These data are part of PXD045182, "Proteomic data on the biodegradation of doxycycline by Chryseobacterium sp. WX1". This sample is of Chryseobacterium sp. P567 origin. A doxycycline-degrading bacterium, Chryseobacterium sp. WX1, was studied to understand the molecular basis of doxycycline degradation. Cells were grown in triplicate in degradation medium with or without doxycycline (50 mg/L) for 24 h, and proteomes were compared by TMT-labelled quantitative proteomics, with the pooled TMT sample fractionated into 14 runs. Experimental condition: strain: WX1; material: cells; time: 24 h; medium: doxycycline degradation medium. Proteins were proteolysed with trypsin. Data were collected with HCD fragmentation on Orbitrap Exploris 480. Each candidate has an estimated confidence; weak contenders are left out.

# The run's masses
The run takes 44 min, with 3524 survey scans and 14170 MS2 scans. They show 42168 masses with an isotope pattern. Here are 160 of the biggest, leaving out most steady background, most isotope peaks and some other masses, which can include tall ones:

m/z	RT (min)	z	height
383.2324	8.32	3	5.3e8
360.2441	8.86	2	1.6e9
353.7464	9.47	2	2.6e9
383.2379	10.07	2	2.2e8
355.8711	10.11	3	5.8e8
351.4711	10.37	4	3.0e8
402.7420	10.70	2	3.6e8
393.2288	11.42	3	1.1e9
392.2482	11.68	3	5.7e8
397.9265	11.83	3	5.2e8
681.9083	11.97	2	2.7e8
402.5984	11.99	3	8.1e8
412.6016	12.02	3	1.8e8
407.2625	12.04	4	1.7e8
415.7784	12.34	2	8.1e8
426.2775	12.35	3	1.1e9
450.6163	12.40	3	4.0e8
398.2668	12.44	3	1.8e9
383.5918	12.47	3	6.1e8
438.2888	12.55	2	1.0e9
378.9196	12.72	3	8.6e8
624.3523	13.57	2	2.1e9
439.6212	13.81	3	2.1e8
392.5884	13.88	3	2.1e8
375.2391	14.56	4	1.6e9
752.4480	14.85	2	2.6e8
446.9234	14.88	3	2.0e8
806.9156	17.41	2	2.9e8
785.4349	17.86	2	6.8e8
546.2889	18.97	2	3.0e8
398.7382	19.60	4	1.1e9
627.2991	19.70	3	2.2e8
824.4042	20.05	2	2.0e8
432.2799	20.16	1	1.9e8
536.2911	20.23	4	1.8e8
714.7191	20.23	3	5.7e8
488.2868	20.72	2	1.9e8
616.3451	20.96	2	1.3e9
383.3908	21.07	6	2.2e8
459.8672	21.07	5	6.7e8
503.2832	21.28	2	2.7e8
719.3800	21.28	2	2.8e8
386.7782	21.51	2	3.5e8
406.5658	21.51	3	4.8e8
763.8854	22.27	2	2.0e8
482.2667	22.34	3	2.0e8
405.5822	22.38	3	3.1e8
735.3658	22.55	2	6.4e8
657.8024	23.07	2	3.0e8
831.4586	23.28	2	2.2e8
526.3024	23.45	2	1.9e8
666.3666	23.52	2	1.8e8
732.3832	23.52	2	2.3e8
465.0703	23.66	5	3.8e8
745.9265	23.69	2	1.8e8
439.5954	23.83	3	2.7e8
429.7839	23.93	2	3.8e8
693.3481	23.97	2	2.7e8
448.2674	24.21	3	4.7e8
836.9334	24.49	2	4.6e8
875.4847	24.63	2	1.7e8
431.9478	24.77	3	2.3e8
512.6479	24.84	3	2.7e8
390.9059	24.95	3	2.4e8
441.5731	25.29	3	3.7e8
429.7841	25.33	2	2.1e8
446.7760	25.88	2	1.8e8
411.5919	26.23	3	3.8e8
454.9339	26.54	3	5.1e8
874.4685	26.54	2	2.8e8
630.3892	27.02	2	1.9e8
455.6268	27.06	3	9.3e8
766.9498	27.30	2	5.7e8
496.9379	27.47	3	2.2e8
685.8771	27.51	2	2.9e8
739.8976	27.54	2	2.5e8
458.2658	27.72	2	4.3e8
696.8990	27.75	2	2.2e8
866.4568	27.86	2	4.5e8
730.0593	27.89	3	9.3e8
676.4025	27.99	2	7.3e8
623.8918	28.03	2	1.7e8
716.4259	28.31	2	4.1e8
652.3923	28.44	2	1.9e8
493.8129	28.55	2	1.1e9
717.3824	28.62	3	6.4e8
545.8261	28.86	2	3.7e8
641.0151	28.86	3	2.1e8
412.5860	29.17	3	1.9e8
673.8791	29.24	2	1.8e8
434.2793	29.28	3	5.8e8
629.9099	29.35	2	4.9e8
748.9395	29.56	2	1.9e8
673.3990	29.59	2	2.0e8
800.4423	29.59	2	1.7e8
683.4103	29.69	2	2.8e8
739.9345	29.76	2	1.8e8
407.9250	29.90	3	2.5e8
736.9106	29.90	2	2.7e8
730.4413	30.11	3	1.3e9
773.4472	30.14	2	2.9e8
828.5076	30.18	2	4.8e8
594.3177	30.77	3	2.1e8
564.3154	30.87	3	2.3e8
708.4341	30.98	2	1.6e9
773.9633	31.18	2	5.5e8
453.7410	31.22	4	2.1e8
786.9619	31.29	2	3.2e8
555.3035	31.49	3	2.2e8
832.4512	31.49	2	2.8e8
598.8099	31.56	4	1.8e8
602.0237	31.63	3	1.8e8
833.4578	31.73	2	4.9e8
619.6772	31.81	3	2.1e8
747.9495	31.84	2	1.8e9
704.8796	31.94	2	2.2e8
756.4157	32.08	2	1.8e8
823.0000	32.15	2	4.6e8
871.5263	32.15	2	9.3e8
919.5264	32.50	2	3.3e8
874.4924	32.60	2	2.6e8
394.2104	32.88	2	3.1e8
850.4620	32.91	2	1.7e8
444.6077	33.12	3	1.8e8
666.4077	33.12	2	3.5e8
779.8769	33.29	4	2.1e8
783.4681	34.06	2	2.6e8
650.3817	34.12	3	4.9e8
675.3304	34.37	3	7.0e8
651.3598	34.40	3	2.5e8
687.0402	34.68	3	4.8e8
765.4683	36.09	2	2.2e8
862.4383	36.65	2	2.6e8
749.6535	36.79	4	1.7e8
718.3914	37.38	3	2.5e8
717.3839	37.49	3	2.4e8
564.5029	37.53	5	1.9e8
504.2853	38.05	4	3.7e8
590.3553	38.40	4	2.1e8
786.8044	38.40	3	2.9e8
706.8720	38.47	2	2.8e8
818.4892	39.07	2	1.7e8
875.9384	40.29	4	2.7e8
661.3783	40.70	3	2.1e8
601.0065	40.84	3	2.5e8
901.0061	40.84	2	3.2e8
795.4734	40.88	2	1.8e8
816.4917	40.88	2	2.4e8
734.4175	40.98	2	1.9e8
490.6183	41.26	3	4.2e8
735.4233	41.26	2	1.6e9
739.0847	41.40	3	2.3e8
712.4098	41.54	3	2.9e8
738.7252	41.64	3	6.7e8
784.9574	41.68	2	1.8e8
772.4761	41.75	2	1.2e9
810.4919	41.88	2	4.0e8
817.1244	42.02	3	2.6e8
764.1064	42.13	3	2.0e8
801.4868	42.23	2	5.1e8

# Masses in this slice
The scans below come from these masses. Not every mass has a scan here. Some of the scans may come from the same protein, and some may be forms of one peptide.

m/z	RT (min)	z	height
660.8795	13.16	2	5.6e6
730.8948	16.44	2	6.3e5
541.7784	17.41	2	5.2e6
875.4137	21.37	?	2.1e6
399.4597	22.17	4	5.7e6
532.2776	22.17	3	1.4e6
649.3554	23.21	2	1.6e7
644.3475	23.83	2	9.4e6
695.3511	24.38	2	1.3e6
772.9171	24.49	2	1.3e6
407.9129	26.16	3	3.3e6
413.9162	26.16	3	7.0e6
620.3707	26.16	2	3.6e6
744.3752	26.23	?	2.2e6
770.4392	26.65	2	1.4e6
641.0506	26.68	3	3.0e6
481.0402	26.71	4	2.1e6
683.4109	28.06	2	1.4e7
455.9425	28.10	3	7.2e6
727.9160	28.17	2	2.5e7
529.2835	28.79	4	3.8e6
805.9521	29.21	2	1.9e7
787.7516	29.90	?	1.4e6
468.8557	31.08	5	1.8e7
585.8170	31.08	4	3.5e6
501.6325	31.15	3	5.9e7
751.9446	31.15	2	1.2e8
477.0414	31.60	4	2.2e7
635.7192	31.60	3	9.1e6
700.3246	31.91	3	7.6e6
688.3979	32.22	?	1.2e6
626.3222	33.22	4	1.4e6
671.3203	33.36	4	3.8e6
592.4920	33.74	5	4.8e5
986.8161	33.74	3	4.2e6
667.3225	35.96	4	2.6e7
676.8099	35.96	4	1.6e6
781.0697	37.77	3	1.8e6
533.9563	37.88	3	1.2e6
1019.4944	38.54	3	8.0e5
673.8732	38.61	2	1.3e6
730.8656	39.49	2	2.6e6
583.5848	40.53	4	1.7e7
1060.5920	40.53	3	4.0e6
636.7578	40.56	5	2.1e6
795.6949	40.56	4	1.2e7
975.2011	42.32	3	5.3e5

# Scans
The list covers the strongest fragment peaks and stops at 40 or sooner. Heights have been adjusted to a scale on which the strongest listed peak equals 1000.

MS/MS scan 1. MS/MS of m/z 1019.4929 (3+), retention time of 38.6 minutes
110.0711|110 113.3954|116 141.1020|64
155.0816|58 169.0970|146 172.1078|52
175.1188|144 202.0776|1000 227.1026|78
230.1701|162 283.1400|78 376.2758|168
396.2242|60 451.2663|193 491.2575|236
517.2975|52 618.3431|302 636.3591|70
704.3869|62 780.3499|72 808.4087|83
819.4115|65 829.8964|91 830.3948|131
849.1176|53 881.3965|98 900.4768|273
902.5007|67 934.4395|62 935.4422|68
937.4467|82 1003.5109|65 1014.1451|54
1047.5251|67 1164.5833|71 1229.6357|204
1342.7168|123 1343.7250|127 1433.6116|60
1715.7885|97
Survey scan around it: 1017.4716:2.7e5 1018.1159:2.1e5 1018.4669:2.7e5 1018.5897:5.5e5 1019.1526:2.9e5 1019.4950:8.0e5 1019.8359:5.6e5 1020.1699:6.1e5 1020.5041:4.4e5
Proposed peptide: (tmt)-MTELN(deam)DLLMNHDAYNLEGDMEK(tmt) selected as M+1 (prob. 90%)
Assignments:
110.0711  imm H
230.1701  whole tag
376.2758  y1
618.3431  y3-H2O
636.3591  y3
704.3869  b4
808.4087  y5
819.4115  b5
934.4395  b6
935.4422  b6 isotope
937.4467  y6
1047.5251  b7
1164.5833  y8

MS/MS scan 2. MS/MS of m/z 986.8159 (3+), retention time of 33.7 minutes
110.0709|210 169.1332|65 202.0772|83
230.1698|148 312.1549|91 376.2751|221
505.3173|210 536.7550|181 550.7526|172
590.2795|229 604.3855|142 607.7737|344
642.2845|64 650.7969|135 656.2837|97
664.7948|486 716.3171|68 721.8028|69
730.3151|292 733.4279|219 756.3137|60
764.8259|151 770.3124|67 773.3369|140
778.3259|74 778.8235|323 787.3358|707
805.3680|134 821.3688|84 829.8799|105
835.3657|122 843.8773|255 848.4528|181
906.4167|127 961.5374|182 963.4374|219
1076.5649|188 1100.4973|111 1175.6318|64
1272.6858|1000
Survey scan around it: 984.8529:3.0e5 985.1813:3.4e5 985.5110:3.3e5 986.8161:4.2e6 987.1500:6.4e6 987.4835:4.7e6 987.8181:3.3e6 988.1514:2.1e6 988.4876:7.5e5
Proposed peptide: (tmt)-MNDSQTGH(ox)N(deam)N(deam)LNIPVDLDEVEK(tmt) (prob. 98%)
Assignments:
110.0709  imm H
230.1698  whole tag
312.1549  int PVD
376.2751  y1
505.3173  y2
590.2795  b3
604.3855  y3
721.8028  b11-NH3++
730.3151  b11++
733.4279  y4
778.8235  b12-NH3++
787.3358  b12++
805.3680  b5
835.3657  b13-NH3++
843.8773  b13++
848.4528  y5
906.4167  b6
961.5374  y6
963.4374  b7
1076.5649  y7
1175.6318  y8
1272.6858  y9

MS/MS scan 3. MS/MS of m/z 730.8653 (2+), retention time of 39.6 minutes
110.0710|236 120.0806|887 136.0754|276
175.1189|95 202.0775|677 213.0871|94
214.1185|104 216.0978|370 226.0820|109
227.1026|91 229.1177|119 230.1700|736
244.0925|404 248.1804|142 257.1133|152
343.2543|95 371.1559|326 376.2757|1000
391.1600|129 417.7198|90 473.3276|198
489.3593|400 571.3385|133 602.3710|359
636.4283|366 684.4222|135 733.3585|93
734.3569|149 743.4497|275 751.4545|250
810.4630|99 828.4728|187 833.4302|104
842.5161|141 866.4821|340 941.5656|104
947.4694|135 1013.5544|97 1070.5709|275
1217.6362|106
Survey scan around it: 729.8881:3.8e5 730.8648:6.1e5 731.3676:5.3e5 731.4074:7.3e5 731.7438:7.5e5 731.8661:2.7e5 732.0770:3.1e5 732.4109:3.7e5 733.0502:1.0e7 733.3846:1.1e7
Proposed peptide: NEFGFDDFLK(tmt) (prob. 99%)
Assignments:
120.0806  imm F
216.0978  a2
226.0820  b2-H2O
230.1700  whole tag
244.0925  b2
376.2757  y1
391.1600  b3
489.3593  y2
636.4283  y3
751.4545  y4
866.4821  y5
1013.5544  y6
1070.5709  y7
1217.6362  y8

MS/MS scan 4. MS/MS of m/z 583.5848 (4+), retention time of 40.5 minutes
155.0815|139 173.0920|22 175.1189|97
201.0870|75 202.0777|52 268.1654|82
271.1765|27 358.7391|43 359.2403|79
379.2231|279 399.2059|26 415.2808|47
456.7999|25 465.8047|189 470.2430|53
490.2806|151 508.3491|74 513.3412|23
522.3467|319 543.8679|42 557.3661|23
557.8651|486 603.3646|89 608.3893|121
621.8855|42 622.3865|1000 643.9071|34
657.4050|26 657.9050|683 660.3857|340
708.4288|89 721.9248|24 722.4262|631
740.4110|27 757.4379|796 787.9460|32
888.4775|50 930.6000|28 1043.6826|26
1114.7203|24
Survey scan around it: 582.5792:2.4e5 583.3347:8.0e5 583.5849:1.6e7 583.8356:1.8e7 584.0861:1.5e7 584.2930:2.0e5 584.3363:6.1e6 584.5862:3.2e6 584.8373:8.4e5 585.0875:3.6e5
Proposed peptide: (tmt)-K(tmt)EITLAEAEMPGLMAIR (prob. 99%)
Assignments:
155.0815  int PG
173.0920  int AE-CO
175.1189  y1
201.0870  int AE
268.1654  int PGL
271.1765  y2-NH3
358.7391  b2++
359.2403  y3
379.2231  y7++
399.2059  int MPGL
415.2808  b3++
456.7999  b4-H2O++
465.8047  b4++
470.2430  int PGLMA
490.2806  y4
513.3412  b5-H2O++
522.3467  b5++
557.8651  b6++
603.3646  y5
622.3865  b7++
657.9050  b8++
660.3857  y6
722.4262  b9++
740.4110  y7-NH3
757.4379  y7
787.9460  b10++
888.4775  y8
930.6000  b4
1043.6826  b5
1114.7203  b6

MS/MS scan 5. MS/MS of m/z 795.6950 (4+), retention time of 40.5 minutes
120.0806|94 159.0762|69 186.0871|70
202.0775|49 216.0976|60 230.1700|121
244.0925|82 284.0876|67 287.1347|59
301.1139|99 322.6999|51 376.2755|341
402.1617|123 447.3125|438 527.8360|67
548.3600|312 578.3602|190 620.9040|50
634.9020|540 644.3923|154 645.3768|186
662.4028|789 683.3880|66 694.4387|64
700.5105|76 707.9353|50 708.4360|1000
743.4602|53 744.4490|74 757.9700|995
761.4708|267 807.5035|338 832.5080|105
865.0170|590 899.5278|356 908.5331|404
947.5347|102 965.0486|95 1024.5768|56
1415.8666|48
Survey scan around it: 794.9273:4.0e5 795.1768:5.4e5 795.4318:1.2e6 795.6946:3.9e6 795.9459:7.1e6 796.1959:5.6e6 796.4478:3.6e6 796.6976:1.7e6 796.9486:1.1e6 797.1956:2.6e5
Proposed peptide: (tmt)-IK(tmt)PQETLFVVDSMTGQDAVNTAK(tmt) (prob. 99%)
Assignments:
120.0806  imm F
159.0762  int TG
186.0871  int GQ
216.0976  int NT
230.1700  whole tag
244.0925  int QD
287.1347  int TGQ
301.1139  int GQD
322.6999  y4-H2O++
376.2755  y1
402.1617  int TGQD
447.3125  y2
527.8360  b5++
548.3600  y3
578.3602  b6++
634.9020  b7++
644.3923  y4-H2O
645.3768  y4-NH3
662.4028  y4
700.5105  b2
708.4360  b8++
743.4602  y5-H2O
744.4490  y5-NH3
757.9700  b9++
761.4708  y5
807.5035  b10++
832.5080  y6
865.0170  b11++
899.5278  b12-H2O++
908.5331  b12++
947.5347  y7
965.0486  b13-H2O++
1024.5768  b14++
1415.8666  b8

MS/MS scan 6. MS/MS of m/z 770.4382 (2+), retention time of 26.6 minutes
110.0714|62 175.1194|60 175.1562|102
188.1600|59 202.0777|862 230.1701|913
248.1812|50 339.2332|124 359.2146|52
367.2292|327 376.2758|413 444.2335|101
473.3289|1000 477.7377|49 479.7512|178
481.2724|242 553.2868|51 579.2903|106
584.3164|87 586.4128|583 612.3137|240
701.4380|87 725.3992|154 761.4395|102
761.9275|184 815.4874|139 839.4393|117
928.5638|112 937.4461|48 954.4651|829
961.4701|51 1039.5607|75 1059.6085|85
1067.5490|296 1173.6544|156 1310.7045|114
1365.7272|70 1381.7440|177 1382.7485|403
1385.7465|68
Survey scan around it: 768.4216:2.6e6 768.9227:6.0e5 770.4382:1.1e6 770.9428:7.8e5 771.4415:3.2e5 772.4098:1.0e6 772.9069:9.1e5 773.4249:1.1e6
Proposed peptide: (tmt)-HNMLNDLPK(tmt) (prob. 99%)
Assignments:
110.0714  imm H
230.1701  whole tag
339.2332  a1
367.2292  b1
376.2758  y1
473.3289  y2
477.7377  b6++
481.2724  b2
584.3164  a3
586.4128  y3
612.3137  b3
701.4380  y4
725.3992  b4
761.4395  p-H2O++
761.9275  p-NH3++
815.4874  y5
839.4393  b5
928.5638  y6
937.4461  b6-NH3
954.4651  b6
1039.5607  a7
1059.6085  y7
1067.5490  b7
1173.6544  y8

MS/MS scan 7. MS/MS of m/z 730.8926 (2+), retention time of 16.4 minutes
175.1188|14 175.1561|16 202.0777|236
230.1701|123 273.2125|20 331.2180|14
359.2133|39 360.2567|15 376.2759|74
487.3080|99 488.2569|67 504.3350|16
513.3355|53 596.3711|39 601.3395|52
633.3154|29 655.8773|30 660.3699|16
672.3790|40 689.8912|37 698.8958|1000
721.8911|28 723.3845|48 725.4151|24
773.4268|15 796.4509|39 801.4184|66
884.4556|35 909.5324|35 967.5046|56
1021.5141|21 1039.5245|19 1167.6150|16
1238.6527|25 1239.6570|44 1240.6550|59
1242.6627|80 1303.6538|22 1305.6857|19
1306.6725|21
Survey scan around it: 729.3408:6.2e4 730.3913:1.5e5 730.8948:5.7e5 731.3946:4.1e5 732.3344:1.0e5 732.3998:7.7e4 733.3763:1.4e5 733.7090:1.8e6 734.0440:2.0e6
Proposed peptide: (tmt)-EELAEM(ox)HK(tmt) (prob. 99%)
Assignments:
230.1701  whole tag
331.2180  a1
359.2133  b1
376.2759  y1
488.2569  b2
513.3355  y2
596.3711  y3-CH4SO
601.3395  b3
660.3699  y3
672.3790  b4
698.8958  p-CH4SO++
721.8911  p-H2O++
725.4151  y4-CH4SO
773.4268  a5
796.4509  y5-CH4SO
801.4184  b5
884.4556  b6-CH4SO
909.5324  y6-CH4SO
1021.5141  b7-CH4SO

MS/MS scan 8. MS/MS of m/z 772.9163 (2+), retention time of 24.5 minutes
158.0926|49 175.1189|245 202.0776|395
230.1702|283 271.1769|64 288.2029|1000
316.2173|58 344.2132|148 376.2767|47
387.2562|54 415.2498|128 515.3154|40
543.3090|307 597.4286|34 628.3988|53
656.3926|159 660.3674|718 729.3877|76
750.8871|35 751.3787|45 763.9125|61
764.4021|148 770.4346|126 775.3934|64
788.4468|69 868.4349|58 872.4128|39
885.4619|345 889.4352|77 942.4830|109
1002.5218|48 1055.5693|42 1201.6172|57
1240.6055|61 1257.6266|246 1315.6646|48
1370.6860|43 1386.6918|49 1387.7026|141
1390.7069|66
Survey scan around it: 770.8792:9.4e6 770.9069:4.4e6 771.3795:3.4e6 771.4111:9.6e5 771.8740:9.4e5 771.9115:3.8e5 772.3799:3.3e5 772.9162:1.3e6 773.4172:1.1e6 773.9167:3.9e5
Proposed peptide: (tmt)-NAQINN(deam)GISDLR (prob. 99%)
Assignments:
158.0926  y1-NH3
175.1189  y1
230.1702  whole tag
271.1769  y2-NH3
288.2029  y2
316.2173  a1
344.2132  b1
387.2562  a2
415.2498  b2
515.3154  a3
543.3090  b3
628.3988  a4
656.3926  b4
660.3674  y6
763.9125  p-H2O++
764.4021  p-NH3++
770.4346  b5
775.3934  y7
868.4349  b6-NH3
872.4128  y8-NH3
885.4619  b6
889.4352  y8
942.4830  b7
1002.5218  y9
1055.5693  b8
1201.6172  y11
1240.6055  b10-NH3
1257.6266  b10

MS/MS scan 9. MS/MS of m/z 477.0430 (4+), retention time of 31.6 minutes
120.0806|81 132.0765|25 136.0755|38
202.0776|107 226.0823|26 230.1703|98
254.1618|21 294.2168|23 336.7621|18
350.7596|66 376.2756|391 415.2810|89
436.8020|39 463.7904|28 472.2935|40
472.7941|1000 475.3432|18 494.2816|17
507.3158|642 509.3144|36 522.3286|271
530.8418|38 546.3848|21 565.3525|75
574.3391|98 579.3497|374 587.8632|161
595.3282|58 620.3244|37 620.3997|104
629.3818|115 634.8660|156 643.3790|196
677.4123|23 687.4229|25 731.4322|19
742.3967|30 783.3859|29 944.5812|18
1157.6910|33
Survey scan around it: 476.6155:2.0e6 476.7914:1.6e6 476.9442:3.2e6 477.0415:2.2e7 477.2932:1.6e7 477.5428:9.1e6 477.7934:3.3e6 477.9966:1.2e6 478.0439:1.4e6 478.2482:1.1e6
Proposed peptide: (tmt)-K(tmt)IEDVNQLMK(tmt) (prob. 99%)
Assignments:
230.1703  whole tag
254.1618  y2++
294.2168  b1++
350.7596  b2++
376.2756  y1
415.2810  b3++
463.7904  b4-H2O++
472.7941  b4++
507.3158  y2
522.3286  b5++
579.3497  b6++
620.3997  y3
634.8660  b7-NH3++
643.3790  b7++
731.4322  y4-NH3
944.5812  b4
1157.6910  b6

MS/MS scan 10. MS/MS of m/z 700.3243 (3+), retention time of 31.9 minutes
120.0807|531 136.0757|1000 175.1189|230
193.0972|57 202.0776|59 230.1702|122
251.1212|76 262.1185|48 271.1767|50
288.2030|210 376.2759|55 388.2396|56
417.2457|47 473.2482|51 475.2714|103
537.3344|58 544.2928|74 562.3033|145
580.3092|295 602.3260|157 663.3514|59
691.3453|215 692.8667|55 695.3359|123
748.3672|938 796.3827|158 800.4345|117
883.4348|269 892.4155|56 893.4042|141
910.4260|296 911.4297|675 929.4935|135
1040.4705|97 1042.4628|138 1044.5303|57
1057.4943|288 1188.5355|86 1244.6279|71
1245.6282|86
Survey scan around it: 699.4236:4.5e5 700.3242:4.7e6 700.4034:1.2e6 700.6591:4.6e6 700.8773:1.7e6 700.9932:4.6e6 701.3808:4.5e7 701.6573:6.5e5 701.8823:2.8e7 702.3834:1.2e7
Proposed peptide: (tmt)-SASSEGYMFNTDYEIR (prob. 99%)
Assignments:
120.0807  imm F
136.0757  imm Y
175.1189  y1
230.1702  whole tag
262.1185  int FN
271.1767  y2-NH3
288.2030  y2
388.2396  b2
417.2457  y3
475.2714  b3
544.2928  b4-H2O
562.3033  b4
580.3092  y4
663.3514  a5
691.3453  b5
695.3359  y5
748.3672  b6
796.3827  y6
883.4348  a7
892.4155  y7-H2O
910.4260  y7
911.4297  b7
1040.4705  y8-NH3
1042.4628  b8
1057.4943  y8
1188.5355  y9

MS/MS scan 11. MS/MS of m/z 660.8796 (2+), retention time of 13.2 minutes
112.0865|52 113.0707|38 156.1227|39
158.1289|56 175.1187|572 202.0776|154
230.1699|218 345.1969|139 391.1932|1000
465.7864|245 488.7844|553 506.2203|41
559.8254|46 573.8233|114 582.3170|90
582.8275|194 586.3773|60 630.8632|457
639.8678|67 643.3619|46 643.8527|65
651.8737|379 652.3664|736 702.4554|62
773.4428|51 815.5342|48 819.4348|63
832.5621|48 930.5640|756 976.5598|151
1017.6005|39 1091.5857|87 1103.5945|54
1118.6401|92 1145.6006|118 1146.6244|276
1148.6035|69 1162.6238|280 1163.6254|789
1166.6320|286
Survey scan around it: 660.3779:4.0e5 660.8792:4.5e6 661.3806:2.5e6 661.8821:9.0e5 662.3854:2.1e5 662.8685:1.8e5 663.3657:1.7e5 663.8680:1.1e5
Proposed peptide: (tmt)-DK(tmt)IDSER (prob. 95%)
Assignments:
112.0865  imm R-NH3
175.1187  y1
230.1699  whole tag
345.1969  b1
391.1932  y3
465.7864  b4++
488.7844  y6++
506.2203  y4
573.8233  b6++
586.3773  int K(tmt)ID
651.8737  p-H2O++
652.3664  p-NH3++
702.4554  b2
815.5342  b3
930.5640  b4
976.5598  y6
1017.6005  b5

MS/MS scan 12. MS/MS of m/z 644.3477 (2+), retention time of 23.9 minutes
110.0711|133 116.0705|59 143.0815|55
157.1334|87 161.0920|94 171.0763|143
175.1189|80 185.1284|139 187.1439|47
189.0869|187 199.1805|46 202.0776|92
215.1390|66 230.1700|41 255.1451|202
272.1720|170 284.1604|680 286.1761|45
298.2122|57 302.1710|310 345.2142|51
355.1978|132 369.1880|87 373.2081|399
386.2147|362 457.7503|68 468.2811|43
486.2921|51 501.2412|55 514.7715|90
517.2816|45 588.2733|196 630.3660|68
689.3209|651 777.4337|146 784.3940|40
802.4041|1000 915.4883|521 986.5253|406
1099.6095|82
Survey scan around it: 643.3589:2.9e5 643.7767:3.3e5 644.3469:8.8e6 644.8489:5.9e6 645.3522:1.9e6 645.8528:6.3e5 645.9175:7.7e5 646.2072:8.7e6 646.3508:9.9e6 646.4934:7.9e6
Proposed peptide: STLAIITSDNPR (prob. 99%)
Assignments:
157.1334  int LA-CO
161.0920  a2
171.0763  b2-H2O
175.1189  y1
185.1284  int LA
187.1439  int TL-CO
189.0869  b2
215.1390  int TL
255.1451  y2-NH3
272.1720  y2
284.1604  b3-H2O
286.1761  int TLA
298.2122  int LAI
302.1710  b3
345.2142  a4
355.1978  b4-H2O
369.1880  y3-NH3
373.2081  b4
386.2147  y3
468.2811  b5-H2O
486.2921  b5
501.2412  y4
588.2733  y5
689.3209  y6
784.3940  y7-H2O
802.4041  y7
915.4883  y8
986.5253  y9
1099.6095  y10

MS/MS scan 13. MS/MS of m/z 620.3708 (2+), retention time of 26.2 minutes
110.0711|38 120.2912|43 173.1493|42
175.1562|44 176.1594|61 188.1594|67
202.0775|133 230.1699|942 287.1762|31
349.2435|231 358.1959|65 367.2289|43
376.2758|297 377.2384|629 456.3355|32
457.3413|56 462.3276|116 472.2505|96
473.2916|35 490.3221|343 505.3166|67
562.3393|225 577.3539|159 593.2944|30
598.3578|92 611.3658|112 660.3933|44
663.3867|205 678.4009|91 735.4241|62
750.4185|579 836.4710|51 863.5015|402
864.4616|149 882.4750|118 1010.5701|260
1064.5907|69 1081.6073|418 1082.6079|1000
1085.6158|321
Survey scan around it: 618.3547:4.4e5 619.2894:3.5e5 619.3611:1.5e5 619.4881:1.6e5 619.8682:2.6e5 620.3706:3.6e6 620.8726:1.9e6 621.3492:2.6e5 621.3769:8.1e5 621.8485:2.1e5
Proposed peptide: (tmt)-FISTGEK(tmt) (prob. 99%)
Assignments:
230.1699  whole tag
349.2435  a1
376.2758  y1
377.2384  b1
462.3276  a2
490.3221  b2
505.3166  y2
562.3393  y3
577.3539  b3
611.3658  p-H2O++
660.3933  b4-H2O
663.3867  y4
678.4009  b4
735.4241  b5
750.4185  y5
836.4710  a6
863.5015  y6
864.4616  b6

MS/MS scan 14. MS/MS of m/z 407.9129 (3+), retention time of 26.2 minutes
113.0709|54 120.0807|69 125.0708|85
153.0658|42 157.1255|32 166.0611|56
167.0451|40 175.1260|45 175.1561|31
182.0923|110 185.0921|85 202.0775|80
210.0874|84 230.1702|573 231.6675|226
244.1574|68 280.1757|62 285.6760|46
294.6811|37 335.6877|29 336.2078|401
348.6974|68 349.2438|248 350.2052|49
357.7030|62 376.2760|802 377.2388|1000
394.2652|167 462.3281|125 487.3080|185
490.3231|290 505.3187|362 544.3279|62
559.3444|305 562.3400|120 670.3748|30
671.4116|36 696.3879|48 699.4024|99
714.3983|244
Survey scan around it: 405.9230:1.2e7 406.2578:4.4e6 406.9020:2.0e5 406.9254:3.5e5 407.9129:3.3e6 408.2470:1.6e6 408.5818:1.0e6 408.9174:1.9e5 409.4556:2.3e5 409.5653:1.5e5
Against scan 13, the neutral mass is about 18.01 Da lighter. Recurring here: that scan's b1, b2, y1, y2 and y3. Shifted by that mass: that scan's b3 to 559.3444.
Proposed peptide: (tmt)-FIS(-h2o)TGEK(tmt) (prob. 85%); alternatively (tmt)-FIST(-h2o)GEK(tmt) (prob. 5%)
Assignments for the leading candidate:
120.0807  imm F
230.1702  whole tag
244.1574  y2-H2O++
349.2438  a1
357.7030  y5-H2O++
376.2760  y1
377.2388  b1
462.3281  a2
487.3080  y2-H2O
490.3231  b2
505.3187  y2
544.3279  y3-H2O
559.3444  b3
562.3400  y3
699.4024  b5-H2O
714.3983  y5-H2O

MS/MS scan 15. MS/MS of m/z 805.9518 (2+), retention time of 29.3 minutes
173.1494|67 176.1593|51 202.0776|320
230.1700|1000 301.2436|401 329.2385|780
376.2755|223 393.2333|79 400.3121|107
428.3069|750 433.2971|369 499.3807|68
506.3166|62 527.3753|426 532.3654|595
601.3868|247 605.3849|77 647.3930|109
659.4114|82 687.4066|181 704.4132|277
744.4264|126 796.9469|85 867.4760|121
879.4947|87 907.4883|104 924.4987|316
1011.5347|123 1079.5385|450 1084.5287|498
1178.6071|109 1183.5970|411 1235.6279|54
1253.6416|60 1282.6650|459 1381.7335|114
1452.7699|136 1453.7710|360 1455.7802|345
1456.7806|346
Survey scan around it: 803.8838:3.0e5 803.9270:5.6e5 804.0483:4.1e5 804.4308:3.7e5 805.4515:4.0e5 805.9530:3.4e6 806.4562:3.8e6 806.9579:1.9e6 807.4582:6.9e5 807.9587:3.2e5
Proposed peptide: (tmt)-VVVC(cam)GYGDVGK(tmt) (prob. 99%)
Assignments:
230.1700  whole tag
301.2436  a1
329.2385  b1
376.2755  y1
400.3121  a2
428.3069  b2
433.2971  y2
499.3807  a3
527.3753  b3
532.3654  y3
647.3930  y4
659.4114  a4
687.4066  b4
704.4132  y5
744.4264  b5
796.9469  p-H2O++
867.4760  y6
879.4947  a6
907.4883  b6
924.4987  y7
1079.5385  b8
1084.5287  y8
1178.6071  b9
1183.5970  y9
1235.6279  b10
1282.6650  y10

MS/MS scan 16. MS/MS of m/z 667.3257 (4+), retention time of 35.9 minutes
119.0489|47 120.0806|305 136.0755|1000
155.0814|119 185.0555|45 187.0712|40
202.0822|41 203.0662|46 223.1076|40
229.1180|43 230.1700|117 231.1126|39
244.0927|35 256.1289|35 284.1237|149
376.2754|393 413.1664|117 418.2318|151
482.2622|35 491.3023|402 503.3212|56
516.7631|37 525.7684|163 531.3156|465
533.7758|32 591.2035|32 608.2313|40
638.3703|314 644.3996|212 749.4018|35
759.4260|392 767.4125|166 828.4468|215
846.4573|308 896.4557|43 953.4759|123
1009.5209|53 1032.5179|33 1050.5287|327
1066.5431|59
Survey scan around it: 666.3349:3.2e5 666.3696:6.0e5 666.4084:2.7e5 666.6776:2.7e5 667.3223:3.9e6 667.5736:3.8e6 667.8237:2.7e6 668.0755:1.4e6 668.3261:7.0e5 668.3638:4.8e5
Proposed peptide: (tmt)-GMIIDSYGADSNYPGEEFDK(tmt) (prob. 99%)
Assignments:
120.0806  imm F
136.0755  imm Y
155.0814  int PG
185.0555  int DS-H2O
187.0712  int AD
202.0822  int SN
203.0662  int DS
229.1180  int ID
230.1700  whole tag
244.0927  int GAD
284.1237  int PGE
376.2754  y1
413.1664  int PGEE
418.2318  b2
491.3023  y2
503.3212  a3
516.7631  y7-H2O++
525.7684  y7++
531.3156  b3
638.3703  y3
644.3996  b4
749.4018  y4-H2O
759.4260  b5
767.4125  y4
828.4468  b6-H2O
846.4573  b6
896.4557  y5
953.4759  y6
1009.5209  b7
1032.5179  y7-H2O
1050.5287  y7
1066.5431  b8

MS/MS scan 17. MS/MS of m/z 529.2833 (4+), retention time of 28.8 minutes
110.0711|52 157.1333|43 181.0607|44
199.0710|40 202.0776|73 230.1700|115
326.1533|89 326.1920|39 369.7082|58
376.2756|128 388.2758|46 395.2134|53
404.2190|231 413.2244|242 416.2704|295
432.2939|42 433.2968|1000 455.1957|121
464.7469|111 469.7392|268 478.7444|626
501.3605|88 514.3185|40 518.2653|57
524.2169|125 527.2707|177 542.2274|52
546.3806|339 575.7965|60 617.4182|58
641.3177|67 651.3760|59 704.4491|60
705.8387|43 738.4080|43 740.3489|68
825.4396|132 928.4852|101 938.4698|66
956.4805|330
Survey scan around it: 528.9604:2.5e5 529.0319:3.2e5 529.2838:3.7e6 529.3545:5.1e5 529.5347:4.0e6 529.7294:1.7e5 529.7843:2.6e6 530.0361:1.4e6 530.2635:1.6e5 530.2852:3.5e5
Proposed peptide: (tmt)-GLGGHSSMPPMESAIGK(tmt) (prob. 99%)
Assignments:
110.0711  imm H
230.1700  whole tag
326.1533  int MPP
326.1920  b5++
369.7082  b6++
376.2756  y1
404.2190  b7-H2O++
413.2244  b7++
416.2704  y2-NH3
433.2968  y2
455.1957  int PPME
469.7392  b8-H2O++
478.7444  b8++
514.3185  b4
518.2653  b9-H2O++
527.2707  b9++
542.2274  int PPMES
546.3806  y3
575.7965  b10++
617.4182  y4
641.3177  b11++
651.3760  b5
704.4491  y5
705.8387  b12++
738.4080  b6
740.3489  b13-H2O++
825.4396  b7
928.4852  a8
938.4698  b8-H2O
956.4805  b8

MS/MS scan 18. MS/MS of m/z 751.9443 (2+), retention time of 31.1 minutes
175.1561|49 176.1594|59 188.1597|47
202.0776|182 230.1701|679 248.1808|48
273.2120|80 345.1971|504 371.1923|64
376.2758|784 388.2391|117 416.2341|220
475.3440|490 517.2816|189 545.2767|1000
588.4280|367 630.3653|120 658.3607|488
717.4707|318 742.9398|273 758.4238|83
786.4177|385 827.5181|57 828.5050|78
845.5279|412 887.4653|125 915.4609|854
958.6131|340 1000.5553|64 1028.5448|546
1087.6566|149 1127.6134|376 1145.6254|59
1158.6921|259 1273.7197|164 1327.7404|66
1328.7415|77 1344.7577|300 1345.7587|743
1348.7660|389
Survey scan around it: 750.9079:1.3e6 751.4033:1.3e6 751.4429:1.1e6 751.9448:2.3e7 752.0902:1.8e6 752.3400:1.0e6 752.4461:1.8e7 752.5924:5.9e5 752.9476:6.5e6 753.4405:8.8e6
Proposed peptide: (tmt)-DAEIQEIVK(tmt) (prob. 99%)
Assignments:
230.1701  whole tag
345.1971  b1
371.1923  int EIQ
376.2758  y1
388.2391  a2
416.2341  b2
475.3440  y2
517.2816  a3
545.2767  b3
588.4280  y3
630.3653  a4
658.3607  b4
717.4707  y4
742.9398  p-H2O++
758.4238  a5
786.4177  b5
827.5181  y5-H2O
828.5050  y5-NH3
845.5279  y5
887.4653  a6
915.4609  b6
958.6131  y6
1000.5553  a7
1028.5448  b7
1087.6566  y7
1127.6134  b8
1158.6921  y8

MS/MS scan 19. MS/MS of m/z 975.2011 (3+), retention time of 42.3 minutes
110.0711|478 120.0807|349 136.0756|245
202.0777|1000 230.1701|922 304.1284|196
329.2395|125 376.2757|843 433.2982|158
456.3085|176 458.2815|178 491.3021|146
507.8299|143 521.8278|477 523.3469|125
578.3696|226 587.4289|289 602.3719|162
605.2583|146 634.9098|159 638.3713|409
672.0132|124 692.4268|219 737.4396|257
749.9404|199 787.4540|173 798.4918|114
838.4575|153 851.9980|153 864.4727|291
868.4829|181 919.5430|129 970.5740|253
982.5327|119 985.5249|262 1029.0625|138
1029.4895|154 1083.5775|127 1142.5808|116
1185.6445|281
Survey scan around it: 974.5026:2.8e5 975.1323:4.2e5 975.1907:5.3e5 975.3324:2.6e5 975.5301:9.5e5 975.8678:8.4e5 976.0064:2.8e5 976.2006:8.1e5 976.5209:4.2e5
Proposed peptide: (tmt)-K(tmt)PLNMILDDGGDLTNMVFDK(tmt) (prob. 99%)
Assignments:
120.0807  imm F
230.1701  whole tag
376.2757  y1
456.3085  b4++
491.3021  y2
521.8278  b5++
578.3696  b6++
587.4289  b1
634.9098  b7++
638.3713  y3
692.4268  b8++
737.4396  y4
749.9404  b9++
864.4727  b12++
868.4829  y5
982.5327  y6
1083.5775  y7

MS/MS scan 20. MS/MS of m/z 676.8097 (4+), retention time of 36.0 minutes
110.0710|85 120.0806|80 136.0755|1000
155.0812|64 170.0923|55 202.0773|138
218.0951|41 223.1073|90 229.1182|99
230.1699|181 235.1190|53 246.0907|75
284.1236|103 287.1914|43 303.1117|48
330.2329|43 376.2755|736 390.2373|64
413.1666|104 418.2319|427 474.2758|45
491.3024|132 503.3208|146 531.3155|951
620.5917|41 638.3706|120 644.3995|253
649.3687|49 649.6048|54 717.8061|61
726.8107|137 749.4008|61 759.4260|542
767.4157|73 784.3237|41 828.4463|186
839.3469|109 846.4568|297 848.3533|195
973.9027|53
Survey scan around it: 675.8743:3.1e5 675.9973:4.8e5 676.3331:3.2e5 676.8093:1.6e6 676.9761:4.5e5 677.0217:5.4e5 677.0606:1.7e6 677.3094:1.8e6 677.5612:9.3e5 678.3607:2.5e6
Against scan 16, the neutral mass is about 37.94 Da heavier. Recurring here: that scan's b3, b4, b5, b6, y1, y2, y3 and y4.
Proposed peptide: (tmt)-GMIIDSYGADSNYPGEEFDK(tmt) + a calcium ion in place of two protons (+37.947 Da) (site open) (prob. 90%)
Assignments:
120.0806  imm F
136.0755  imm Y
155.0812  int PG
229.1182  int ID
230.1699  whole tag
287.1914  b1
376.2755  y1
390.2373  a2
418.2319  b2
474.2758  y2-NH3
491.3024  y2
503.3208  a3
531.3155  b3
638.3706  y3
644.3995  b4
717.8061  y10-H2O++
726.8107  y10++
749.4008  y4-H2O
759.4260  b5
767.4157  y4
784.3237  y11++
828.4463  b6-H2O
839.3469  y13-H2O++
846.4568  b6
848.3533  y13++

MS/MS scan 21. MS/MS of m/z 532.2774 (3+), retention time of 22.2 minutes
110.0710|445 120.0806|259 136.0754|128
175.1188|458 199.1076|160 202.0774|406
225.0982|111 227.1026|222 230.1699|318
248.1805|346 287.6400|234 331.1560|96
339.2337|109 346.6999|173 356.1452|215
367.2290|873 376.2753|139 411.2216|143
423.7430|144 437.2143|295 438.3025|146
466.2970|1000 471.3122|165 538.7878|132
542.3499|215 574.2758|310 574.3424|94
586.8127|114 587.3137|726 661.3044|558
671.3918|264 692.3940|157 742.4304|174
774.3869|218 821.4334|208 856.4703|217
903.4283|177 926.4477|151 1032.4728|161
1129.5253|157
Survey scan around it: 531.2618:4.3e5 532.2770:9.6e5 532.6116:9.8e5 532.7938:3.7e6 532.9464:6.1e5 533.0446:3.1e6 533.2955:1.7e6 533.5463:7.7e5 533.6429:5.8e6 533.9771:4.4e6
Proposed peptide: (tmt)-HVPEELSHFDR (prob. 99%)
Assignments:
110.0710  imm H
120.0806  imm F
175.1188  y1
199.1076  int PE-CO
225.0982  int SH
227.1026  int PE
230.1699  whole tag
287.6400  y4++
331.1560  y5++
339.2337  a1
346.6999  b4++
356.1452  int PEE
367.2290  b1
411.2216  b5++
437.2143  y3
438.3025  a2
466.2970  b2
574.2758  y4
661.3044  y5
692.3940  b4
774.3869  y6
821.4334  b5
903.4283  y7
1032.4728  y8
1129.5253  y9

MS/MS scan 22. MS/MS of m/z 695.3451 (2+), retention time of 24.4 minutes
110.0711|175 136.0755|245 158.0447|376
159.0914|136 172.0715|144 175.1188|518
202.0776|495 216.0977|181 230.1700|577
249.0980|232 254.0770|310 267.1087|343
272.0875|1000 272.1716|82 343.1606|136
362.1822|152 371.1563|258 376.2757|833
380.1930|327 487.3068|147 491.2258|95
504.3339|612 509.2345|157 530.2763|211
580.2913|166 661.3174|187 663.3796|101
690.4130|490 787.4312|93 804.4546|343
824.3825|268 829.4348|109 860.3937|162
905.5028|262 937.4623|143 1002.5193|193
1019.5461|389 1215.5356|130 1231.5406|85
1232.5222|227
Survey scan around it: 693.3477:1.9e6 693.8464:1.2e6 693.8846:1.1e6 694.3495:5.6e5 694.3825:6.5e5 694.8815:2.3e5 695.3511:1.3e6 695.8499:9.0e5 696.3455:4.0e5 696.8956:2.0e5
Proposed peptide: (tmt)-GQDMYLYDR (prob. 90%)
Assignments:
136.0755  imm Y
175.1188  y1
230.1700  whole tag
530.2763  b3
661.3174  b4
824.3825  b5
860.3937  y6
937.4623  b6

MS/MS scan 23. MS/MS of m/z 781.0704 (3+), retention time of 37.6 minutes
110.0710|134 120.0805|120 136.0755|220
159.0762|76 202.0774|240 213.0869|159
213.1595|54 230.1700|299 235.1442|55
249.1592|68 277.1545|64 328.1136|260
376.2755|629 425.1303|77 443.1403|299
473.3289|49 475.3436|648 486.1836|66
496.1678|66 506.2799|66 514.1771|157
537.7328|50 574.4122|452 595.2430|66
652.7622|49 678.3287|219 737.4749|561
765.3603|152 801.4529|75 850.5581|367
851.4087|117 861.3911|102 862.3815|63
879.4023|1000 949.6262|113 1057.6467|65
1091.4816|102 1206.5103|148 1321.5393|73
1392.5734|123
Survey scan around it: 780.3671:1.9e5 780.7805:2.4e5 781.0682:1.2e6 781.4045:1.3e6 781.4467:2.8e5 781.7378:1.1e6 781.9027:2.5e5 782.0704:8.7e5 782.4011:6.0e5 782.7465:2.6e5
Proposed peptide: (tmt)-FEGDSNPDDN(deam)AVLYVVK(tmt) (prob. 98%)
Assignments:
120.0805  imm F
136.0755  imm Y
213.0869  int PD
213.1595  int VL
230.1700  whole tag
249.1592  int LY-CO
277.1545  int LY
328.1136  int PDD
376.2755  y1
443.1403  int PDDN(deam)
475.3436  y2
506.2799  b2
514.1771  int PDDN(deam)A
574.4122  y3
678.3287  b4
737.4749  y4
765.3603  b5
850.5581  y5
851.4087  a6
861.3911  b6-H2O
862.3815  b6-NH3
879.4023  b6
949.6262  y6
1091.4816  b8
1206.5103  b9
1321.5393  b10
1392.5734  b11

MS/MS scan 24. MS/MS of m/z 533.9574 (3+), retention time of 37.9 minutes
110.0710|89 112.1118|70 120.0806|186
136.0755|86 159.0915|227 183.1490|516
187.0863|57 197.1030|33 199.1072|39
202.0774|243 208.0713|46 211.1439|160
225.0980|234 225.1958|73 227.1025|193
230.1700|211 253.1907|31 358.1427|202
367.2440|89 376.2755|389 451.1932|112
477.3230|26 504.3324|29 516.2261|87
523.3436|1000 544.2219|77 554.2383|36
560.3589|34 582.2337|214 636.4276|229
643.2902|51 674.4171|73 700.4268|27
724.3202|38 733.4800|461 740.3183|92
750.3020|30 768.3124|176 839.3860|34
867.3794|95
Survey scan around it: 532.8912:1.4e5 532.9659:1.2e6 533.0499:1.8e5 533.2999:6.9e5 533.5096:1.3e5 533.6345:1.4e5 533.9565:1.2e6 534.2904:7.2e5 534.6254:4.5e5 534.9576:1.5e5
Proposed peptide: SHPEMWVPIFK(tmt) (prob. 99%)
Assignments:
110.0710  imm H
120.0806  imm F
159.0915  imm W
183.1490  int PI-CO
197.1030  a2
199.1072  int PE-CO
211.1439  int PI
225.0980  b2
227.1025  int PE
230.1700  whole tag
358.1427  int PEM
367.2440  y4++
376.2755  y1
451.1932  b4
523.3436  y2
544.2219  int PEMW
554.2383  a5
582.2337  b5
636.4276  y3
643.2902  int PEMWV
733.4800  y4
740.3183  a6
750.3020  b6-H2O
768.3124  b6
839.3860  a7
867.3794  b7

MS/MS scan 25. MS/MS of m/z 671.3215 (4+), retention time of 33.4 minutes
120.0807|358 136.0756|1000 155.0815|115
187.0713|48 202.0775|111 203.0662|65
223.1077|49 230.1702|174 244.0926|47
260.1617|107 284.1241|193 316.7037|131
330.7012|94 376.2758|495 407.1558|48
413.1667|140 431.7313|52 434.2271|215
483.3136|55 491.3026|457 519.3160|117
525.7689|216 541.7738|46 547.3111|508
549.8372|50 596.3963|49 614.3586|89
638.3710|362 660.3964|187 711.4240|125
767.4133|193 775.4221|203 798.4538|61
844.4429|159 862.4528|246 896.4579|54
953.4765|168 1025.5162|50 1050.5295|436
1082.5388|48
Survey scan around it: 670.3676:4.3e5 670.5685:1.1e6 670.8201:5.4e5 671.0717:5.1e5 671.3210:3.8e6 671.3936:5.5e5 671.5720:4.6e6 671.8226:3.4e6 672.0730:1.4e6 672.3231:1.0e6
Compared with scan 16, the neutral mass is about 15.98 Da heavier. The peaks in common include that scan's y1, y2, y3, y4, y5, y6, y7 and y7++. Moved by the same mass: scan 16's b3 to 547.3111, b4 to 660.3964, b5 to 775.4221, b6 to 862.4528, b7 to 1025.5162.
Proposed peptide: (tmt)-GM(ox)IIDSYGADSNYPGEEFDK(tmt) (prob. 99%)
Assignments:
120.0807  imm F
136.0756  imm Y
155.0815  int PG
187.0713  int AD
203.0662  int DS
230.1702  whole tag
244.0926  int GAD
284.1241  int PGE
376.2758  y1
407.1558  int YGAD
413.1667  int PGEE
434.2271  b2
483.3136  b3-CH4SO
491.3026  y2
519.3160  a3
525.7689  y7++
547.3111  b3
596.3963  b4-CH4SO
638.3710  y3
660.3964  b4
711.4240  b5-CH4SO
767.4133  y4
775.4221  b5
798.4538  b6-CH4SO
844.4429  b6-H2O
862.4528  b6
896.4579  y5
953.4765  y6
1025.5162  b7
1050.5295  y7
1082.5388  b8

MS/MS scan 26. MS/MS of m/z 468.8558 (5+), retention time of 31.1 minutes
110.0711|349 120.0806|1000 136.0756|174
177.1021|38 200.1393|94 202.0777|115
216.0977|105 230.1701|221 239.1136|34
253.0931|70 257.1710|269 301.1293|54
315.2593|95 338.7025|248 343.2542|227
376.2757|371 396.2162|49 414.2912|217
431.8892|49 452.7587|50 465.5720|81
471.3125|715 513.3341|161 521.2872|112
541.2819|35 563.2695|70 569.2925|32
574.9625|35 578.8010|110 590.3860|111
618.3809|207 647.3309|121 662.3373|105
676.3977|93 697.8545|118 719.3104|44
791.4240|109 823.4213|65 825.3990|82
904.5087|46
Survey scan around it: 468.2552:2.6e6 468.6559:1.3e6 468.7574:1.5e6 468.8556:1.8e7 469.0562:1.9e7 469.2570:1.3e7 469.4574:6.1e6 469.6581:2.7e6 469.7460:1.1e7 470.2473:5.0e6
Proposed peptide: (tmt)-IAGFTNLTHDHLDYHK(tmt) (prob. 99%)
Assignments:
110.0711  imm H
120.0806  imm F
136.0756  imm Y
216.0977  int TN
230.1701  whole tag
239.1136  int TH
253.0931  int HD
257.1710  y2++
301.1293  int YH
315.2593  a1
338.7025  y3++
343.2542  b1
376.2757  y1
396.2162  y4++
414.2912  b2
431.8892  y8+++
452.7587  y5++
465.5720  y9+++
471.3125  b3
513.3341  y2
521.2872  y6++
541.2819  y11+++
574.9625  y12+++
578.8010  y7++
590.3860  a4
618.3809  b4
647.3309  y8++
676.3977  y3
697.8545  y9++
791.4240  y4
904.5087  y5

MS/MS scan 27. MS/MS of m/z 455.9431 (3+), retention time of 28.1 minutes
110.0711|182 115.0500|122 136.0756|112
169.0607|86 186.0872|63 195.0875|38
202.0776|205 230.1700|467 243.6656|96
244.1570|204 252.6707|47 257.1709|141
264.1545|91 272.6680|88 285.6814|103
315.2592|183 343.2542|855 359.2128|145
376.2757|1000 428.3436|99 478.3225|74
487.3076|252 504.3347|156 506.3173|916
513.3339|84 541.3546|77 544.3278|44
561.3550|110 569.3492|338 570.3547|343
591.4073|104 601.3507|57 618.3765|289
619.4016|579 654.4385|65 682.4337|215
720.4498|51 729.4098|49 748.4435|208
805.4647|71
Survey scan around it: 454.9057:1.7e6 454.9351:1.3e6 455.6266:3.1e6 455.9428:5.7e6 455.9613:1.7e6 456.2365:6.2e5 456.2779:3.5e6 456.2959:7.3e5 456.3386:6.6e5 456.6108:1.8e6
Proposed peptide: (tmt)-IYLEGGQK(tmt) (prob. 99%)
Assignments:
115.0500  int GG
136.0756  imm Y
186.0872  int GQ
230.1700  whole tag
244.1570  y2-NH3++
252.6707  y2++
272.6680  y3-NH3++
315.2592  a1
343.2542  b1
376.2757  y1
478.3225  a2
487.3076  y2-NH3
504.3347  y2
506.3173  b2
544.3278  y3-NH3
561.3550  y3
591.4073  a3
601.3507  y4-NH3
618.3765  y4
619.4016  b3
720.4498  a4
729.4098  y5-H2O
748.4435  b4
805.4647  b5

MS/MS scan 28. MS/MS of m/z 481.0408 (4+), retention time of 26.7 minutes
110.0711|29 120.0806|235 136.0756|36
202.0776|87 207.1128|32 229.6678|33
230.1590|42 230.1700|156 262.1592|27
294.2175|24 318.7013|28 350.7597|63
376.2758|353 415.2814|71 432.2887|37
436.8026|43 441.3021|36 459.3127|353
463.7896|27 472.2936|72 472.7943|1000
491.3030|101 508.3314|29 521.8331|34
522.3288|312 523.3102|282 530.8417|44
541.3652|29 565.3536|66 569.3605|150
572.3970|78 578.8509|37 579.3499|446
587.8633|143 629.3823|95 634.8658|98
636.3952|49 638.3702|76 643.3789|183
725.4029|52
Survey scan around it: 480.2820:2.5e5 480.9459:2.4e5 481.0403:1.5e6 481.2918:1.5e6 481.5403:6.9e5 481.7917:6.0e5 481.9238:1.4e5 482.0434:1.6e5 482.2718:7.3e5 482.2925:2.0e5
Against scan 9, the neutral mass is about 15.99 Da heavier. Recurring here: that scan's b1++, b2++, b3++, b4++, b5++, b6++, b7++ and y1. Moved by the same mass, divided by the ion's charge: scan 9's y2 to 523.3102, y2++ to 262.1592, y3 to 636.3952.
Proposed peptide: (tmt)-K(tmt)IEDVNQLM(ox)K(tmt) (prob. 99%)
Assignments:
230.1590  y2-CH4SO++
230.1700  whole tag
262.1592  y2++
294.2175  b1++
318.7013  y3++
350.7597  b2++
376.2758  y1
415.2814  b3++
459.3127  y2-CH4SO
463.7896  b4-H2O++
472.7943  b4++
522.3288  b5++
523.3102  y2
572.3970  y3-CH4SO
579.3499  b6++
634.8658  b7-NH3++
636.3952  y3
643.3789  b7++

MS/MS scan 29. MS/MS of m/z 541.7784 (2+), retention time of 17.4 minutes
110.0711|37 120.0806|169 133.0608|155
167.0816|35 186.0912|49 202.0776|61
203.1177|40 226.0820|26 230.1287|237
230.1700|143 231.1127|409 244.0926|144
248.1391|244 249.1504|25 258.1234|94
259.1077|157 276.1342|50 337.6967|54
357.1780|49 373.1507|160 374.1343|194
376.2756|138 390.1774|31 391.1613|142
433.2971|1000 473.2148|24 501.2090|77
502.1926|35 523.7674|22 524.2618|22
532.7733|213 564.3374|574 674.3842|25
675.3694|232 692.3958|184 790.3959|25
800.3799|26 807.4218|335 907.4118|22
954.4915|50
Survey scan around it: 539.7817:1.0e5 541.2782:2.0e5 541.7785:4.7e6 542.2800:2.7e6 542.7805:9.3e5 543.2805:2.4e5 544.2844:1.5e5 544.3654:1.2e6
Proposed peptide: QFDQMGK(tmt) (prob. 99%)
Assignments:
120.0806  imm F
230.1700  whole tag
244.0926  int DQ
248.1391  a2
258.1234  b2-H2O
259.1077  b2-NH3
276.1342  b2
373.1507  b3-H2O
374.1343  b3-NH3
376.2756  y1
391.1613  b3
433.2971  y2
501.2090  b4-H2O
502.1926  b4-NH3
532.7733  p-H2O++
564.3374  y3
674.3842  y4-H2O
675.3694  y4-NH3
692.3958  y4
790.3959  y5-NH3
807.4218  y5
954.4915  y6

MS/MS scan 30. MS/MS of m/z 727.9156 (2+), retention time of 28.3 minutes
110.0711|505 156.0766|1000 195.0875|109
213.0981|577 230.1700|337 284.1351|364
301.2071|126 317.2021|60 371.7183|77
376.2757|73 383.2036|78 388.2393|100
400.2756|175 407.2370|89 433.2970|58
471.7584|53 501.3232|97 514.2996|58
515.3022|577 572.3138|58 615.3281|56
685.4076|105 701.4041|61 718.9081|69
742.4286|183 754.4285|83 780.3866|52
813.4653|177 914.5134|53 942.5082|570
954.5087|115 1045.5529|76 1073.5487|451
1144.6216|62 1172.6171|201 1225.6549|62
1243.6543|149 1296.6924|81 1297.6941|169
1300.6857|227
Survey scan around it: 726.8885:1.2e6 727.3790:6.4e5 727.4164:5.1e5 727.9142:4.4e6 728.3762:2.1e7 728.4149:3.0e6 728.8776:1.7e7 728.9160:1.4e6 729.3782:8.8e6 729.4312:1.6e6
Proposed peptide: (tmt)-SAIAESFSGK(tmt) (prob. 90%)
Assignments:
230.1700  whole tag
317.2021  b1
376.2757  y1
388.2393  b2
433.2970  y2
501.3232  b3
701.4041  b5
718.9081  p-H2O++
754.4285  y5
954.5087  y7

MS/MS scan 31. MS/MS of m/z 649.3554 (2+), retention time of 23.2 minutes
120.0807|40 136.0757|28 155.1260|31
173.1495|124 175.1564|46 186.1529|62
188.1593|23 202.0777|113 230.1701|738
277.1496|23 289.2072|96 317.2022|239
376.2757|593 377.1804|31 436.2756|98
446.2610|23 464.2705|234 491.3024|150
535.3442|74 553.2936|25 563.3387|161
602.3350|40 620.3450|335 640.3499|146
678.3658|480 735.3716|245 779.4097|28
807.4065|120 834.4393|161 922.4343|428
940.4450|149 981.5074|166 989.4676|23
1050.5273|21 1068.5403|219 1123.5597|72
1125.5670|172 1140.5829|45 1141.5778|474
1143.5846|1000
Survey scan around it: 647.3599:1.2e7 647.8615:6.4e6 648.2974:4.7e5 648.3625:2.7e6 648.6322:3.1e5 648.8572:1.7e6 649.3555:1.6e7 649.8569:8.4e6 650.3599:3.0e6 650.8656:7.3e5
Proposed peptide: (tmt)-SFVDEDK(tmt) (prob. 65%); alternatively something unlisted (prob. 35%)
Assignments:
120.0807  imm F
230.1701  whole tag
289.2072  a1
317.2022  b1
376.2757  y1
436.2756  a2
446.2610  b2-H2O
464.2705  b2
491.3024  y2
535.3442  a3
563.3387  b3
602.3350  y3-H2O
620.3450  y3
640.3499  p-H2O++
678.3658  b4
735.3716  y4
779.4097  a5
807.4065  b5
834.4393  y5
922.4343  b6
981.5074  y6

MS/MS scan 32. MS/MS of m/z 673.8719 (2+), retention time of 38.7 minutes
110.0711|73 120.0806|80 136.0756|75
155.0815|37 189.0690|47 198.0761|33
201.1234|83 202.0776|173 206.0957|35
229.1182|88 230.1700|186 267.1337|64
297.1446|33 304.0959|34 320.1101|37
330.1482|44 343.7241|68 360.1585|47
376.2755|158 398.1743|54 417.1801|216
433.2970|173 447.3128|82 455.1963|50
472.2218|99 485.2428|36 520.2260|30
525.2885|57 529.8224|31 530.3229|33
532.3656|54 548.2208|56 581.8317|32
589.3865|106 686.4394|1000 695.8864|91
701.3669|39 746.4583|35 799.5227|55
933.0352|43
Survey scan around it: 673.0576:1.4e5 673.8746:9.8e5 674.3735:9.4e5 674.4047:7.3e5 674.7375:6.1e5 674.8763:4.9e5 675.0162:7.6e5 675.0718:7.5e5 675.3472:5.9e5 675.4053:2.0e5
Proposed peptide: DLMGMIPGVGK(tmt) (prob. 99%)
Assignments:
155.0815  int PG
189.0690  int MG
201.1234  a2
229.1182  b2
230.1700  whole tag
320.1101  int MGM
343.7241  y5++
360.1585  b3
376.2755  y1
417.1801  b4
433.2970  y2
520.2260  a5
532.3656  y3
548.2208  b5
589.3865  y4
686.4394  y5
799.5227  y6

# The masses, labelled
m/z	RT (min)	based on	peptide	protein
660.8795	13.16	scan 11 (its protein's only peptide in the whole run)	(tmt)-DK(tmt)IDSER	cmk (rests on one peptide)
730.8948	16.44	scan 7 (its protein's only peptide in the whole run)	(tmt)-EELAEM(ox)HK(tmt)	Arsenate reductase (A0A0N0IXK7) (rests on one peptide)
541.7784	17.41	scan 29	QFDQMGK(tmt)	ffh
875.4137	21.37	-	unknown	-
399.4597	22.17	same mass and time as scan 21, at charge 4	(tmt)-HVPEELSHFDR	VWFA domain-containing protein (A0A411DKX5)
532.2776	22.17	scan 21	(tmt)-HVPEELSHFDR	VWFA domain-containing protein (A0A411DKX5)
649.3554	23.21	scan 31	(tmt)-SFVDEDK(tmt) (uncertain)	-
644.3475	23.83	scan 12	STLAIITSDNPR	murE
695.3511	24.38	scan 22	(tmt)-GQDMYLYDR	TonB-dependent receptor (A0A411DTE8)
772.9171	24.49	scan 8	(tmt)-NAQINN(deam)GISDLR	VWFA domain-containing protein (A0A411DKX5)
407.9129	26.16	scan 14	(tmt)-FIS(-h2o)TGEK(tmt) (site uncertain)	ffh
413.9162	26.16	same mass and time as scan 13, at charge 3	(tmt)-FISTGEK(tmt)	ffh
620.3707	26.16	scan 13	(tmt)-FISTGEK(tmt)	ffh
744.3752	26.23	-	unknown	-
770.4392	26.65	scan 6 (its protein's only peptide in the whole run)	(tmt)-HNMLNDLPK(tmt)	Alpha/beta hydrolase (A0A411DSD0) (rests on one peptide)
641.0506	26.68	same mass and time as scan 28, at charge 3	(tmt)-K(tmt)IEDVNQLM(ox)K(tmt)	ffh
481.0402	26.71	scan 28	(tmt)-K(tmt)IEDVNQLM(ox)K(tmt)	ffh
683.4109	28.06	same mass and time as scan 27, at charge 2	(tmt)-IYLEGGQK(tmt)	TlpA family protein disulfide reductase (A0A411DI17)
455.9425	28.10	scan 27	(tmt)-IYLEGGQK(tmt)	TlpA family protein disulfide reductase (A0A411DI17)
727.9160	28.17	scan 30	(tmt)-SAIAESFSGK(tmt)	Prephenate dehydrogenase (A0A5R9PNW0)
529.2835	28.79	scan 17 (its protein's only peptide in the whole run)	(tmt)-GLGGHSSMPPMESAIGK(tmt)	M20/M25/M40 family metallo-hydrolase (A0A411DQ07) (rests on one peptide)
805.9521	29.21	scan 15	(tmt)-VVVC(cam)GYGDVGK(tmt)	ahcY
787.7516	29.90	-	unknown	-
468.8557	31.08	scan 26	(tmt)-IAGFTNLTHDHLDYHK(tmt)	murE
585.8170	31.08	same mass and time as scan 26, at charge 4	(tmt)-IAGFTNLTHDHLDYHK(tmt)	murE
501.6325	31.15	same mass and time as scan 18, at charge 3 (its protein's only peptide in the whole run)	(tmt)-DAEIQEIVK(tmt)	Hypoxanthine phosphoribosyltransferase (A0A1Z3VXB9) (rests on one peptide)
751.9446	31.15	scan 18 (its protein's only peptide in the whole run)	(tmt)-DAEIQEIVK(tmt)	Hypoxanthine phosphoribosyltransferase (A0A1Z3VXB9) (rests on one peptide)
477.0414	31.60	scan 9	(tmt)-K(tmt)IEDVNQLMK(tmt)	ffh
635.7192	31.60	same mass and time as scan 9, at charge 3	(tmt)-K(tmt)IEDVNQLMK(tmt)	ffh
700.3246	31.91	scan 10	(tmt)-SASSEGYMFNTDYEIR	TonB-dependent receptor (A0A411DTE8)
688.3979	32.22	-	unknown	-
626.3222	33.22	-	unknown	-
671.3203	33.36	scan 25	(tmt)-GM(ox)IIDSYGADSNYPGEEFDK(tmt)	Phosphoribosylpyrophosphate synthetase (A0A411DSE5)
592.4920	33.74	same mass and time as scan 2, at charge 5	(tmt)-MNDSQTGH(ox)N(deam)N(deam)LNIPVDLDEVEK(tmt)	TonB-dependent receptor (A0A411DTE8)
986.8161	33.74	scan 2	(tmt)-MNDSQTGH(ox)N(deam)N(deam)LNIPVDLDEVEK(tmt)	TonB-dependent receptor (A0A411DTE8)
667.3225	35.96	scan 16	(tmt)-GMIIDSYGADSNYPGEEFDK(tmt)	Phosphoribosylpyrophosphate synthetase (A0A411DSE5)
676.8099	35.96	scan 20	(tmt)-GMIIDSYGADSNYPGEEFDK(tmt) plus a calcium ion in place of two protons (+37.947 Da), site not determined	Phosphoribosylpyrophosphate synthetase (A0A411DSE5)
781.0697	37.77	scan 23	(tmt)-FEGDSNPDDN(deam)AVLYVVK(tmt)	Phosphoribosylpyrophosphate synthetase (A0A411DSE5)
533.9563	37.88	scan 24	SHPEMWVPIFK(tmt)	Prephenate dehydrogenase (A0A5R9PNW0)
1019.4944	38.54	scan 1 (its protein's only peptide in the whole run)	(tmt)-MTELN(deam)DLLMNHDAYNLEGDMEK(tmt) selected as M+1	Probable ATP-binding protein YbiT (A0A4U8VNH4) (rests on one peptide)
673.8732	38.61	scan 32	DLMGMIPGVGK(tmt)	ffh
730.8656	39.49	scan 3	NEFGFDDFLK(tmt)	ffh
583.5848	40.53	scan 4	(tmt)-K(tmt)EITLAEAEMPGLMAIR	ahcY
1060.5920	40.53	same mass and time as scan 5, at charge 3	(tmt)-IK(tmt)PQETLFVVDSMTGQDAVNTAK(tmt)	ffh
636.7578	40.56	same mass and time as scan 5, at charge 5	(tmt)-IK(tmt)PQETLFVVDSMTGQDAVNTAK(tmt)	ffh
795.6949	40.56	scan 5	(tmt)-IK(tmt)PQETLFVVDSMTGQDAVNTAK(tmt)	ffh
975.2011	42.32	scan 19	(tmt)-K(tmt)PLNMILDDGGDLTNMVFDK(tmt)	ahcY

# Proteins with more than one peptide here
- Scans 2, 10 and 22: 3 peptides of TonB-dependent receptor (EU348_21910, A0A411DTE8, Chryseobacterium indologenes). These scans cover residues 106-127, 193-208 and 279-287 of its 603 residues.
- Scans 3, 5, 9, 13, 14, 28, 29 and 32: 6 peptides of Signal recognition particle protein (ffh, A0A1Z3W0T6, Chryseobacterium indologenes). These scans cover residues 211-233, 271-277, 325-334, 347-357 and 405-421 of its 453 residues.
- Scans 4, 15 and 19: 3 peptides of Adenosylhomocysteinase (ahcY, A0A411DIU6, Chryseobacterium indologenes). These scans cover residues 23-39, 128-147 and 221-231 of its 437 residues.
- Scans 8 and 21: 2 peptides of VWFA domain-containing protein (EU348_07430, A0A411DKX5, Chryseobacterium indologenes). These scans cover residues 17-27 and 161-172 of its 379 residues.
- Scans 12 and 26: 2 peptides of UDP-N-acetylmuramoyl-L-alanyl-D-glutamate--2,6-diaminopimelate ligase (murE, A0A411DSB2, Chryseobacterium indologenes). These scans cover residues 196-211 and 394-405 of its 486 residues.
- Scans 16, 20, 23 and 25: 2 peptides of Phosphoribosylpyrophosphate synthetase (EU348_19715, A0A411DSE5, Chryseobacterium indologenes). These scans cover residues 59-75 and 82-101 of its 116 residues.
- Scans 24 and 30: 2 peptides of Prephenate dehydrogenase (EG352_21595, A0A5R9PNW0, Chryseobacterium indologenes). These scans cover residues 128-137 and 223-233 of its 281 residues.